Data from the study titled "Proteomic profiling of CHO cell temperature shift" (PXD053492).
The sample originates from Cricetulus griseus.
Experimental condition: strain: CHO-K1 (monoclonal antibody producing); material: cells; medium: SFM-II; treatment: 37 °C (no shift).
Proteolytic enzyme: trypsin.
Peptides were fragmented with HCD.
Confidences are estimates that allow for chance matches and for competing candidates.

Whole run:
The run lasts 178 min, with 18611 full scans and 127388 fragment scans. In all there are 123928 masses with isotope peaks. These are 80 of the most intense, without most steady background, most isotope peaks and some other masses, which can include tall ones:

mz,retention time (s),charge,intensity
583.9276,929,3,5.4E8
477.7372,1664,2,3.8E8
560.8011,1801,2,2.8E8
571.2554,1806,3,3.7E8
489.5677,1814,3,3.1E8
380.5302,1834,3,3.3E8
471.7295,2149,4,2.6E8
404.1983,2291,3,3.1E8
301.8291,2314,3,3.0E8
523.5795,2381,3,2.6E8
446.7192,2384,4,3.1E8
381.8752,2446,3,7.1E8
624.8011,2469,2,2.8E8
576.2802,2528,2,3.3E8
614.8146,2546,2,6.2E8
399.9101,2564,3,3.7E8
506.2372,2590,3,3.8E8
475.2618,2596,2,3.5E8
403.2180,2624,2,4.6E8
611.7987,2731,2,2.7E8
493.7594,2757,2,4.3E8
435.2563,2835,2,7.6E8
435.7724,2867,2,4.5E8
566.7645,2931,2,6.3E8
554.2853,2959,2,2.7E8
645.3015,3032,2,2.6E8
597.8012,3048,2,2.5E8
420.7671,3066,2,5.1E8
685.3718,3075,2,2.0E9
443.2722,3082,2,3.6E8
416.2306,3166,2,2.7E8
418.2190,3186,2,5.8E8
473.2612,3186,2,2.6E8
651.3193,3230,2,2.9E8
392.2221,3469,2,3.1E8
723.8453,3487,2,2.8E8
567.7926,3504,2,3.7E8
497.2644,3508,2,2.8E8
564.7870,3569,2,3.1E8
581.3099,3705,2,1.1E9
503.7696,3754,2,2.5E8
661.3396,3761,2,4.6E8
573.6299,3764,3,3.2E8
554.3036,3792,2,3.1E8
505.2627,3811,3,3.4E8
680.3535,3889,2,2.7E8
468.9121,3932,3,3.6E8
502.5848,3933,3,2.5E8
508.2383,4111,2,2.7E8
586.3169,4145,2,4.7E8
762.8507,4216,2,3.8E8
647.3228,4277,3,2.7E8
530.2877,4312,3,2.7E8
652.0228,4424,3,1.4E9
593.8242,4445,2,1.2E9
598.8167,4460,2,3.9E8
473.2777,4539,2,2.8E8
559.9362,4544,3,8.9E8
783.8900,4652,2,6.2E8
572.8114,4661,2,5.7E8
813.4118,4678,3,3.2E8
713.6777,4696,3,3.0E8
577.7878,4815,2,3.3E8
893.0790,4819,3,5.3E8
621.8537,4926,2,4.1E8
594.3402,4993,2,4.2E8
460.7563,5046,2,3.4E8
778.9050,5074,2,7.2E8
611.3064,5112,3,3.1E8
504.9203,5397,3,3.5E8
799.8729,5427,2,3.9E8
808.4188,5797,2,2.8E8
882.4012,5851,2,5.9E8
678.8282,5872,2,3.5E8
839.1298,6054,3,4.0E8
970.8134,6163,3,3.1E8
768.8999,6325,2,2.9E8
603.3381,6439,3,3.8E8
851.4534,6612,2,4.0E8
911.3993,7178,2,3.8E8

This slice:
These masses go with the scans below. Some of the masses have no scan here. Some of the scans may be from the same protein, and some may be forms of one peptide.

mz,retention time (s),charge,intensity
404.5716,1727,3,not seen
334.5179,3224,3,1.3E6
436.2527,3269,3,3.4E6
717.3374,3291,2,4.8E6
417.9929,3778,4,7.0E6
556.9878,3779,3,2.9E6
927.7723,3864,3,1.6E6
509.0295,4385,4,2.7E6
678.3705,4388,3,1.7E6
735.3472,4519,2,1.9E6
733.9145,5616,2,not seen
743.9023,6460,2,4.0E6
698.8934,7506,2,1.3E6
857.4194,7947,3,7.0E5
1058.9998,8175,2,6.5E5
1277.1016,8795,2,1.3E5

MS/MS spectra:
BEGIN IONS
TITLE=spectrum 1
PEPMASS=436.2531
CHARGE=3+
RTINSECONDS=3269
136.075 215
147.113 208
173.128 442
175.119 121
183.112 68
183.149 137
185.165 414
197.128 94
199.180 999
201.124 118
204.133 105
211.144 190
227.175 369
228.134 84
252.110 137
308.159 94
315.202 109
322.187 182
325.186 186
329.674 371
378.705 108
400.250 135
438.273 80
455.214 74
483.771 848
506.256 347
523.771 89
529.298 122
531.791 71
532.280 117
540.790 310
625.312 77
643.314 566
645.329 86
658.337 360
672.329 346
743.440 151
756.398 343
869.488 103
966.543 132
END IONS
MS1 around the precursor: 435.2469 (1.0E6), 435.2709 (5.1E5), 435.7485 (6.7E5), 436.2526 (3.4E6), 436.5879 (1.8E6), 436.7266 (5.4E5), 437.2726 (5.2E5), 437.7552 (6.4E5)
Call: LLNPLLHGGTSGK [99%]
From: Ribonucleoprotein PTB-binding 1 (I79_005885, G3H6D0)
Ion assignments: 147.113 [y1], 183.149 [internal PL-28], 199.180 [a2], 204.133 [y2], 211.144 [internal PL], 227.175 [b2], 228.134 [internal LN], 252.110 [internal HGG], 325.186 [internal LNP], 378.705 [y8^2], 438.273 [b4], 483.771 [y10^2], 506.256 [y6], 531.791 [y11-18^2], 532.280 [y11-17^2], 540.790 [y11^2], 625.312 [y7-18], 643.314 [y7], 756.398 [y8], 869.488 [y9], 966.543 [y10]

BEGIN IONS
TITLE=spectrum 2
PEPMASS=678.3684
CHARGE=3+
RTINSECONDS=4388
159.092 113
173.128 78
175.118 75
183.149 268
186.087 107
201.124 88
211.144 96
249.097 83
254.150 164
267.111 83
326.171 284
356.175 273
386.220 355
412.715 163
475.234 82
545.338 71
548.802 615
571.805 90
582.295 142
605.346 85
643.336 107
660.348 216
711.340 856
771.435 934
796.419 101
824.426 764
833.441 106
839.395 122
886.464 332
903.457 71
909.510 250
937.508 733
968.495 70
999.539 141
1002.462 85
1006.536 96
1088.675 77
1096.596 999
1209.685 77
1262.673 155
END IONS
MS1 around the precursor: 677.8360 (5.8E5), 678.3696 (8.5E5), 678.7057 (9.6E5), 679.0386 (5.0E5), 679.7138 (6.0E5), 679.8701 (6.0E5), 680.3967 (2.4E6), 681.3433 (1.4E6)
Call: RAPEQELLPLDPEEIRK [99%]
From: Ribonucleoprotein PTB-binding 1 (I79_005885, G3H6D0)
Ion assignments: 183.149 [internal LP-28], 211.144 [internal LP], 326.171 [internal PLD], 356.175 [b6^2], 386.220 [y6^2], 412.715 [b7^2], 545.338 [y4], 548.802 [y9^2], 582.295 [b5], 605.346 [y10^2], 711.340 [b6], 771.435 [y6], 824.426 [b7], 886.464 [y7], 909.510 [a8], 937.508 [b8], 999.539 [y8], 1096.596 [y9], 1209.685 [y10], 1262.673 [b11]

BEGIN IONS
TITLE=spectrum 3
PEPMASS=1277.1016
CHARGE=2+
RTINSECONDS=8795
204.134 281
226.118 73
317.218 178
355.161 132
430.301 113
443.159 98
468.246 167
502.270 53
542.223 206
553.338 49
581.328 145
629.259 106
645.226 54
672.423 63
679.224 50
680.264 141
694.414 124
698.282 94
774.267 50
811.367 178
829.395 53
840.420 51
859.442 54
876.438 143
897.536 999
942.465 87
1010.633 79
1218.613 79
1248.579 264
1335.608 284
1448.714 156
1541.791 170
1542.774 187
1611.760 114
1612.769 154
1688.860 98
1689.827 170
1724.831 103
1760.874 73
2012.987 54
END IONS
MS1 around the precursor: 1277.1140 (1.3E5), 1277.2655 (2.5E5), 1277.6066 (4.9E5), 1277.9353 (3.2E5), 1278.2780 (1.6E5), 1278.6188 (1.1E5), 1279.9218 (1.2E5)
Call: C[Pyro-carbamidomethyl]LDAVSSLLYLSPEQQTDDFLR [35%]
From: 26S proteasome non-ATPase regulatory subunit 5 (Psmd5, A0A8C2LA61), if the peptide is right
Ion assignments: 355.161 [internal PEQ], 443.159 [b4], 542.223 [b5], 629.259 [b6], 698.282 [b7-18], 811.367 [b8-18], 876.438 [y7-18], 942.465 [b9], 1218.613 [b11], 1248.579 [y10], 1335.608 [y11], 1448.714 [y12], 1611.760 [y13], 1612.769 [y13 13C], 1724.831 [y14]

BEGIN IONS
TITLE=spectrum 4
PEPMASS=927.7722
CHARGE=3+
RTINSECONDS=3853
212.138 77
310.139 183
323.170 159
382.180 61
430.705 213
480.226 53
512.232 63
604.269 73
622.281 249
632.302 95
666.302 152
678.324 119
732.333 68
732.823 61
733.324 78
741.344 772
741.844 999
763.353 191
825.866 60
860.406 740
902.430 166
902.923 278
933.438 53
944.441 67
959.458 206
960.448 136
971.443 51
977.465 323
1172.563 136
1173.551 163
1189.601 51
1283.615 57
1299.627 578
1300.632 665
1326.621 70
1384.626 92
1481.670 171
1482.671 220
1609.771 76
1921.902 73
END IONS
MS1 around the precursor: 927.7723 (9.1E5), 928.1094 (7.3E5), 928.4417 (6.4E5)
Call: HSTPGPTPTTPPQPPDPSQPPPGPMQH as its M+1 isotope [90%]
From: E3 ubiquitin-protein ligase PPP1R11 (Ppp1r11, G3HVU9)
Ion assignments: 310.139 [internal PPD], 323.170 [internal PPQ], 382.180 [y7^2], 430.705 [y8^2], 480.226 [b5], 512.232 [y4], 622.281 [internal PPDPSQ], 632.302 [internal PPQPPD], 666.302 [y6], 678.324 [b7], 732.333 [y14-18^2], 732.823 [y14-17^2], 733.324 [y14-17^2 13C], 741.344 [y14^2], 741.844 [y14^2 13C], 763.353 [y7], 860.406 [y8], 902.430 [y17^2], 902.923 [y17^2 13C], 944.441 [y18-17^2], 959.458 [b10-18], 971.443 [y9-17], 977.465 [b10], 1172.563 [y11], 1299.627 [b13], 1300.632 [b13 13C], 1384.626 [y13], 1481.670 [y14], 1482.671 [y14 13C], 1609.771 [y15]

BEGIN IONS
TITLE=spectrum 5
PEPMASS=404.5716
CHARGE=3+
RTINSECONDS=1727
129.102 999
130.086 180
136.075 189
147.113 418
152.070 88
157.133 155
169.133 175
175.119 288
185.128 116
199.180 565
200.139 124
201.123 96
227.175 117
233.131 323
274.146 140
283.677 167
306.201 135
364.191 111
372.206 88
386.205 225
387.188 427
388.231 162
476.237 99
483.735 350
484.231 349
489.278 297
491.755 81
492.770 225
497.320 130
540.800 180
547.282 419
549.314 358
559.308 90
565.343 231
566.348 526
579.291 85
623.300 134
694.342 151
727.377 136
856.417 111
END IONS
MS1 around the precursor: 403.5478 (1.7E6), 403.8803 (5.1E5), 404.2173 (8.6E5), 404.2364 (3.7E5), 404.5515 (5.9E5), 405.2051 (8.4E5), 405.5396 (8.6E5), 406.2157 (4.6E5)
Call: ILRNPQTGVGR as its M+1 isotope [99%]
From: RNA-binding protein 34 (Rbm34, A0A9J7GYA2)
Ion assignments: 175.119 [y1], 199.180 [a2], 227.175 [b2], 386.205 [internal QTGV], 388.231 [y4], 489.278 [y5], 492.770 [y9^2], 497.320 [b4], 540.800 [y10-17^2], 549.314 [y10^2]

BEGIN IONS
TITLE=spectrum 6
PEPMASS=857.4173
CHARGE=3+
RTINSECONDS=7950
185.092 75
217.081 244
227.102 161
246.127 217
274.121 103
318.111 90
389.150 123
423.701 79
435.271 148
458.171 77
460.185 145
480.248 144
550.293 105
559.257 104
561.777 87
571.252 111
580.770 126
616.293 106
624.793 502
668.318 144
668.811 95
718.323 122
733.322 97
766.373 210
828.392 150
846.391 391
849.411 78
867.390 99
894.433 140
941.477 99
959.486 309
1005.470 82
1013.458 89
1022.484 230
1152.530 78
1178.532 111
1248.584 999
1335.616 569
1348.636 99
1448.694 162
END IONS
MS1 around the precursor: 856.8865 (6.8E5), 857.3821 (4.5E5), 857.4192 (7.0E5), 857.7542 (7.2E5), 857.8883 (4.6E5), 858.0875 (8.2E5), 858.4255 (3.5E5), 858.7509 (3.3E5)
Call: C[Carbamidomethyl]LDAVSSLLYLSPEQQTDDFLR [99%]
From: 26S proteasome non-ATPase regulatory subunit 5 (Psmd5, A0A8C2LA61)
Ion assignments: 185.092 [internal SP], 217.081 [internal TD], 227.102 [internal PE], 246.127 [a2], 274.121 [b2], 389.150 [b3], 435.271 [y3], 460.185 [b4], 550.293 [y4], 559.257 [b5], 616.293 [y10-17^2], 624.793 [y10^2], 668.318 [y11^2], 733.322 [b7], 766.373 [y6], 828.392 [b8-18], 846.391 [b8], 894.433 [y7], 941.477 [b9-18], 959.486 [b9], 1005.470 [y8-17], 1022.484 [y8], 1248.584 [y10], 1335.616 [y11], 1448.694 [y12]

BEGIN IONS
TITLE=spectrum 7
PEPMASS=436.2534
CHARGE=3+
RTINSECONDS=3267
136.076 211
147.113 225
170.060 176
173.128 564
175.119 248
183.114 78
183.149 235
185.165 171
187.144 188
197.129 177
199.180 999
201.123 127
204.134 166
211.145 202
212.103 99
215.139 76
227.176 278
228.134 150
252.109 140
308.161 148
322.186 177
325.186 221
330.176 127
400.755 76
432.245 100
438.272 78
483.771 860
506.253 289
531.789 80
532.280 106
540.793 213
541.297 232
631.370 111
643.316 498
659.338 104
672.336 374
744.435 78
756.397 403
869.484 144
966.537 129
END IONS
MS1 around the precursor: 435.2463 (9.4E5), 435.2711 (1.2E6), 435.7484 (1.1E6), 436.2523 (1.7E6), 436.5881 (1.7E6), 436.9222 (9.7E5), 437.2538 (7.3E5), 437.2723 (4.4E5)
The same precursor as scan 1 and at about the same time. Shared peaks include that scan's y2, y6, y7, y8, y9, y10, y10^2 and y11^2.
Call: LLNPLLHGGTSGK [99%]
From: Ribonucleoprotein PTB-binding 1 (I79_005885, G3H6D0)
Ion assignments: 147.113 [y1], 183.149 [internal PL-28], 199.180 [a2], 204.134 [y2], 211.145 [internal PL], 212.103 [internal NP], 227.176 [b2], 228.134 [internal LN], 252.109 [internal HGG], 325.186 [internal LNP], 438.272 [b4], 483.771 [y10^2], 506.253 [y6], 531.789 [y11-18^2], 532.280 [y11-17^2], 540.793 [y11^2], 541.297 [y11^2 13C], 643.316 [y7], 756.397 [y8], 869.484 [y9], 966.537 [y10]

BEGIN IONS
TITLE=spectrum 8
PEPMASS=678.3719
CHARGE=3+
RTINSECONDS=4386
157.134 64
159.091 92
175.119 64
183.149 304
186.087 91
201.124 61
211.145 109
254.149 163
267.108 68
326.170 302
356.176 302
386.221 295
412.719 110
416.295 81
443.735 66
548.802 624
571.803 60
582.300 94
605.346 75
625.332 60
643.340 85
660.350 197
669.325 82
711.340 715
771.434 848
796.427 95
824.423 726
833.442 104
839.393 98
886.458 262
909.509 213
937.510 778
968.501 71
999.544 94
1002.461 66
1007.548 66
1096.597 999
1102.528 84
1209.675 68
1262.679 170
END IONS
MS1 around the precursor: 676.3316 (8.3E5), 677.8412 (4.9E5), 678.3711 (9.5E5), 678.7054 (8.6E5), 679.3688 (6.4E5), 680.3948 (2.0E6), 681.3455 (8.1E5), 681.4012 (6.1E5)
The same precursor as scan 2 and at about the same time. Recurring here: scan 2's y6, y6^2, y7, y8, y9, y9^2, y10 and y10^2.
Call: RAPEQELLPLDPEEIRK [99%]
From: Ribonucleoprotein PTB-binding 1 (I79_005885, G3H6D0)
Ion assignments: 183.149 [internal LP-28], 211.145 [internal LP], 326.170 [internal PLD], 356.176 [b6^2], 386.221 [y6^2], 412.719 [b7^2], 416.295 [y3], 443.735 [y7^2], 548.802 [y9^2], 582.300 [b5], 605.346 [y10^2], 625.332 [internal PEEIR], 711.340 [b6], 771.434 [y6], 796.427 [a7], 824.423 [b7], 886.458 [y7], 909.509 [a8], 937.510 [b8], 999.544 [y8], 1096.597 [y9], 1209.675 [y10], 1262.679 [b11]

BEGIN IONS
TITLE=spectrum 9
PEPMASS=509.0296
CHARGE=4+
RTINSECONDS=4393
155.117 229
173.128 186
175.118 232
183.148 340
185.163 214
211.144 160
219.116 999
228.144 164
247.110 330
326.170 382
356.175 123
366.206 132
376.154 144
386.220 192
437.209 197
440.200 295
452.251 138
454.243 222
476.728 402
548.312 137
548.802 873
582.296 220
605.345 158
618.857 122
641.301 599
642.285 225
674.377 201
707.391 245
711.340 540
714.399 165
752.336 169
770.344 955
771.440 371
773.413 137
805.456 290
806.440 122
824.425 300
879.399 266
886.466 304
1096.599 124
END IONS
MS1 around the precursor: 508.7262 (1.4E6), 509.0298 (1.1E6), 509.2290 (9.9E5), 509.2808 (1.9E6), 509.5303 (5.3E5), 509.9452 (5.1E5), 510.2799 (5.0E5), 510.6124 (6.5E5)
The same neutral mass as scan 8, in a different charge state and at about the same time. Shared peaks include that scan's b6^2, b7, y6, y6^2, y7, y9, y9^2 and y10^2.
Call: RAPEQELLPLDPEEIRK [99%]
From: Ribonucleoprotein PTB-binding 1 (I79_005885, G3H6D0)
Ion assignments: 228.144 [b2], 326.170 [internal PLD], 356.175 [b6^2], 366.206 [y9^3], 386.220 [y6^2], 437.209 [b4-17], 454.243 [b4], 548.802 [y9^2], 582.296 [b5], 605.345 [y10^2], 674.377 [y5], 711.340 [b6], 771.440 [y6], 824.425 [b7], 886.466 [y7], 1096.599 [y9]

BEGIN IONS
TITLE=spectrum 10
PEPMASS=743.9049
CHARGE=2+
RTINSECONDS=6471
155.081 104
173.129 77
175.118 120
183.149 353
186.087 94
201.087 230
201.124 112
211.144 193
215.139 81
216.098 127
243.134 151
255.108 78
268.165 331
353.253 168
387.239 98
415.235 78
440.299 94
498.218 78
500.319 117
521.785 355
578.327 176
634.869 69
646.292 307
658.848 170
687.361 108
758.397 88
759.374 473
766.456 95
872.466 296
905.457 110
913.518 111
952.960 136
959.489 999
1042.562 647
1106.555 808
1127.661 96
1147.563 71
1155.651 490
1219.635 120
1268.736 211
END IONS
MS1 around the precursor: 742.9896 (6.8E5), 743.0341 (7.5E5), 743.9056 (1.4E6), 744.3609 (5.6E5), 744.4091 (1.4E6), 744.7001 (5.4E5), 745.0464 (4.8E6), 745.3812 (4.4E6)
Call: LGPLFSLLNENNR [99%]
From: 26S proteasome non-ATPase regulatory subunit 5 (Psmd5, A0A8C2LA61)
Ion assignments: 155.081 [internal GP], 173.129 [internal SL-28], 175.118 [y1], 183.149 [internal PL-28], 201.124 [internal SL], 211.144 [internal PL], 268.165 [b3], 415.235 [internal GPLF], 646.292 [y5], 658.848 [y11^2], 687.361 [y12^2], 759.374 [y6], 959.489 [y8], 1106.555 [y9], 1219.635 [y10]

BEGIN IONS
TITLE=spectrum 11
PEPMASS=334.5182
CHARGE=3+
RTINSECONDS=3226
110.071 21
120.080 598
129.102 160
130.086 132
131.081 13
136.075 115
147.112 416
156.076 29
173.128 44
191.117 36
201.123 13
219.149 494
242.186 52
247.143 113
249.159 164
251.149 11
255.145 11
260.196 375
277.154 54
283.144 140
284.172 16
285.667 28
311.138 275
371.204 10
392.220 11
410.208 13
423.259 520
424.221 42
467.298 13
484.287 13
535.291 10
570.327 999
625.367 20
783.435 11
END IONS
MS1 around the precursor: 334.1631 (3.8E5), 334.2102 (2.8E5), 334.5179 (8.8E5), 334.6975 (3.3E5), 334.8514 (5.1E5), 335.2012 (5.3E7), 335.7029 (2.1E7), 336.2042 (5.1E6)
Call: KM[Oxidation]LLESHK [60%]; YFLWMLK as its M+1 isotope [10%]
The fragments do not clearly separate these candidates.
From: Protein FAM186B (Fam186b, A0A9J7GSV2), if the peptide is right
Ion assignments (best match): 110.071 [Imm-H], 129.102 [y1-18], 130.086 [y1-17], 147.112 [y1], 284.172 [y2], 371.204 [y3], 484.287 [b4-18]

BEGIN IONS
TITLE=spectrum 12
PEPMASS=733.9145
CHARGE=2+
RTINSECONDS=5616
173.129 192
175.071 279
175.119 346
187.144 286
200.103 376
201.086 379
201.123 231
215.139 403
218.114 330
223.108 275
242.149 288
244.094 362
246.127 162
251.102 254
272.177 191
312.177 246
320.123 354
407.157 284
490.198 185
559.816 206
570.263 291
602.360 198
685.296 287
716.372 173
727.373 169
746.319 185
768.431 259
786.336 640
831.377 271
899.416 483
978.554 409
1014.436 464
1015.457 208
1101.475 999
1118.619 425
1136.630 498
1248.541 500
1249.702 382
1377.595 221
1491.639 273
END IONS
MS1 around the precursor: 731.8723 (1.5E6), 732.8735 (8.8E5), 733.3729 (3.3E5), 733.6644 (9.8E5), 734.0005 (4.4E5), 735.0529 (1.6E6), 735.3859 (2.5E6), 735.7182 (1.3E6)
Call: KPGILGDSPLGTLQA [90%]
From: Ribonucleoprotein PTB-binding 1 (I79_005885, G3H6D0)
Ion assignments: 200.103 [y2-18], 201.086 [y2-17], 218.114 [y2], 559.816 [b12-18^2], 602.360 [y6], 768.431 [b8], 978.554 [b10], 1118.619 [b12-18], 1136.630 [b12], 1249.702 [b13]

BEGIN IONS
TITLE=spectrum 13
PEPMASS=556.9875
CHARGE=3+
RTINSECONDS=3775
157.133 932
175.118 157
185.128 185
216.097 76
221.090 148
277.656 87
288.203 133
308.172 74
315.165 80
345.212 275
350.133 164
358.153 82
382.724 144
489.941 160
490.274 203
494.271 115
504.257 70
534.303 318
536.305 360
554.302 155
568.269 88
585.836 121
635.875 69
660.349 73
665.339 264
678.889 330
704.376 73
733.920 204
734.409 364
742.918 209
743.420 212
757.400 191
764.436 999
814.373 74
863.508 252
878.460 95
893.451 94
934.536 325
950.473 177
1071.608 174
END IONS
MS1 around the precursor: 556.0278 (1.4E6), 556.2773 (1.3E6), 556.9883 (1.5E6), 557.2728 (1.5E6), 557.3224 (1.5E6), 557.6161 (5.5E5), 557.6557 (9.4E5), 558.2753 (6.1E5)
Call: ALQSVVHAVPLHELR [99%]
From: 26S proteasome non-ATPase regulatory subunit 5 (Psmd5, A0A8C2LA61)
Ion assignments: 157.133 [a2], 175.118 [y1], 185.128 [b2], 216.097 [internal QS], 277.656 [y4^2], 288.203 [y2], 308.172 [internal VHA], 315.165 [internal QSV], 382.724 [y6^2], 536.305 [y9^2], 554.302 [y4], 585.836 [y10^2], 678.889 [y12^2], 733.920 [y13-18^2], 734.409 [y13-17^2], 742.918 [y13^2], 743.420 [y13^2 13C], 764.436 [y6], 863.508 [y7], 934.536 [y8], 1071.608 [y9]

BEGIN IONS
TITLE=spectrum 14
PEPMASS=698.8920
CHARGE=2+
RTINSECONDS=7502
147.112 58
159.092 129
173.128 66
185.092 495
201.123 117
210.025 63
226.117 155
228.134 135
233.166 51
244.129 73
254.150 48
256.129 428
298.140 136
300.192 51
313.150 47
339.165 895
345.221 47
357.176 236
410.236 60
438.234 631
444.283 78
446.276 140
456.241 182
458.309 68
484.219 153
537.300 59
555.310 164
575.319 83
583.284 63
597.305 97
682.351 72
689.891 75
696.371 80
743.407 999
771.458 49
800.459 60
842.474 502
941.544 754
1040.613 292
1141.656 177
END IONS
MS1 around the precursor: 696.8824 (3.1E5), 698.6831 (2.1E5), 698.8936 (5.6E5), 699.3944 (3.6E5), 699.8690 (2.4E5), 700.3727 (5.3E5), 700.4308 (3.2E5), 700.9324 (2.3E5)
Call: [Acetyl]-AAATVVVPAEWIK [99%]
From: THO complex subunit 2 (Thoc2, A0A8C2M7L1)
Ion assignments: 147.112 [y1], 159.092 [Imm-W], 173.128 [internal TV-28], 185.092 [b2], 201.123 [internal TV], 226.117 [internal AAT-18], 228.134 [a3], 244.129 [internal AAT], 256.129 [b3], 298.140 [internal PAE], 300.192 [internal TVV], 339.165 [b4-18], 357.176 [b4], 438.234 [b5-18], 446.276 [y3], 456.241 [b5], 484.219 [internal PAEW], 537.300 [b6-18], 555.310 [b6], 575.319 [y4], 597.305 [internal PAEWI], 689.891 [precursor-18^2], 743.407 [y6], 842.474 [y7], 941.544 [y8], 1040.613 [y9], 1141.656 [y10]

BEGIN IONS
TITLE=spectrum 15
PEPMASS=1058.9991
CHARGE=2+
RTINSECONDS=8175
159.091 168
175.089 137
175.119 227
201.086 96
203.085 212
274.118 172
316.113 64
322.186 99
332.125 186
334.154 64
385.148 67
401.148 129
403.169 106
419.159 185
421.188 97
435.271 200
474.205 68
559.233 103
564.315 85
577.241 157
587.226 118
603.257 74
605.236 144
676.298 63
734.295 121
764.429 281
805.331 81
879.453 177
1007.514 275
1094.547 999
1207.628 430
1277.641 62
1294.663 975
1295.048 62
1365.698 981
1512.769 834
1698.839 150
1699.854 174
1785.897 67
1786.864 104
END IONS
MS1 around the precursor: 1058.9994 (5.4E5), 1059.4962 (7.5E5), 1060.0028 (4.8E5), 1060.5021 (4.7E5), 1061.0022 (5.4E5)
Call: MAESWFASLSQDSLELFR [99%]
From: 26S proteasome non-ATPase regulatory subunit 5 (Psmd5, A0A8C2LA61)
Ion assignments: 159.091 [Imm-W], 175.089 [a2], 175.119 [y1], 201.086 [internal AE], 203.085 [b2], 274.118 [internal SW], 322.186 [y2], 332.125 [b3], 334.154 [internal WF], 401.148 [b4-18], 419.159 [b4], 421.188 [internal SWF], 435.271 [y3], 564.315 [y4], 577.241 [a5], 587.226 [b5-18], 605.236 [b5], 734.295 [b6-18], 764.429 [y6], 805.331 [b7-18], 879.453 [y7], 1007.514 [y8], 1094.547 [y9], 1207.628 [y10], 1277.641 [y11-17], 1294.663 [y11], 1365.698 [y12], 1512.769 [y13], 1698.839 [y14], 1699.854 [y14 13C]

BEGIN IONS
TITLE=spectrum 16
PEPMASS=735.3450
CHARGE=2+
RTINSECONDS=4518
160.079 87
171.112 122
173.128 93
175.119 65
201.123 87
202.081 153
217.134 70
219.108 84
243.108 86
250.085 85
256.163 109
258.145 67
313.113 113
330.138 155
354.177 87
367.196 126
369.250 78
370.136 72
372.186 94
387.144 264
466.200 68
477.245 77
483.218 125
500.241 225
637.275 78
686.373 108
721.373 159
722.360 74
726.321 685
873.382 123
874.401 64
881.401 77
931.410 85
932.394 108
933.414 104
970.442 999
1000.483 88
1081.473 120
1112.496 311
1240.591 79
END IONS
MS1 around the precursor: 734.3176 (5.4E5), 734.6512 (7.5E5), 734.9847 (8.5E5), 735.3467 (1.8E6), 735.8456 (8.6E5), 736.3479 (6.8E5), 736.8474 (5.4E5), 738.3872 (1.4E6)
Call: GISNQPFPELHC[Carbamidomethyl]A [99%]
From: 26S proteasome non-ATPase regulatory subunit 5 (Psmd5, A0A8C2LA61)
Ion assignments: 171.112 [b2], 173.128 [internal IS-28], 201.123 [internal IS], 202.081 [internal SN], 243.108 [internal NQ], 250.085 [y2], 258.145 [b3], 330.138 [internal SNQ], 354.177 [b4-18], 372.186 [b4], 387.144 [y3], 477.245 [internal PELH], 483.218 [b5-17], 500.241 [b5], 637.275 [internal PELHC[Carbamidomethyl]], 726.321 [y6], 873.382 [y7], 970.442 [y8], 1081.473 [y9-17]

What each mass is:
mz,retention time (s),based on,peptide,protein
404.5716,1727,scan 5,ILRNPQTGVGR as its M+1 isotope,Rbm34
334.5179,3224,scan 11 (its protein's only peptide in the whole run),KM[Oxidation]LLESHK (uncertain),"Fam186b, if the peptide is right (rests on one peptide)"
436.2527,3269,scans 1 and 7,LLNPLLHGGTSGK,Ribonucleoprotein PTB-binding 1 (G3H6D0)
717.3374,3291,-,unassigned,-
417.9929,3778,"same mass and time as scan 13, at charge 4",ALQSVVHAVPLHELR,Psmd5
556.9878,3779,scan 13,ALQSVVHAVPLHELR,Psmd5
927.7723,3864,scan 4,HSTPGPTPTTPPQPPDPSQPPPGPMQH as its M+1 isotope,Ppp1r11
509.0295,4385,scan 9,RAPEQELLPLDPEEIRK,Ribonucleoprotein PTB-binding 1 (G3H6D0)
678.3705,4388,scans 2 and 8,RAPEQELLPLDPEEIRK,Ribonucleoprotein PTB-binding 1 (G3H6D0)
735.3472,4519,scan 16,GISNQPFPELHC[Carbamidomethyl]A,Psmd5
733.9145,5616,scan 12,KPGILGDSPLGTLQA,Ribonucleoprotein PTB-binding 1 (G3H6D0)
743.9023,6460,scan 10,LGPLFSLLNENNR,Psmd5
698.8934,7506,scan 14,[Acetyl]-AAATVVVPAEWIK,Thoc2
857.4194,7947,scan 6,C[Carbamidomethyl]LDAVSSLLYLSPEQQTDDFLR,Psmd5
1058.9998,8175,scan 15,MAESWFASLSQDSLELFR,Psmd5
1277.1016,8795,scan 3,C[Pyro-carbamidomethyl]LDAVSSLLYLSPEQQTDDFLR (only a guess),"Psmd5, if the peptide is right"

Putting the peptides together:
- Scans 1, 2, 7, 8, 9 and 12: 3 peptides of Ribonucleoprotein PTB-binding 1 (I79_005885, G3H6D0). These scans cover residues 30-46, 346-358 and 392-406 of its 765 residues.
- Scans 6, 10, 13, 15 and 16: 5 peptides of 26S proteasome non-ATPase regulatory subunit 5 (Psmd5, A0A8C2LA61). These scans cover residues 24-38, 46-58 and 361-413 of its 504 residues. Scan 3 may belong here too.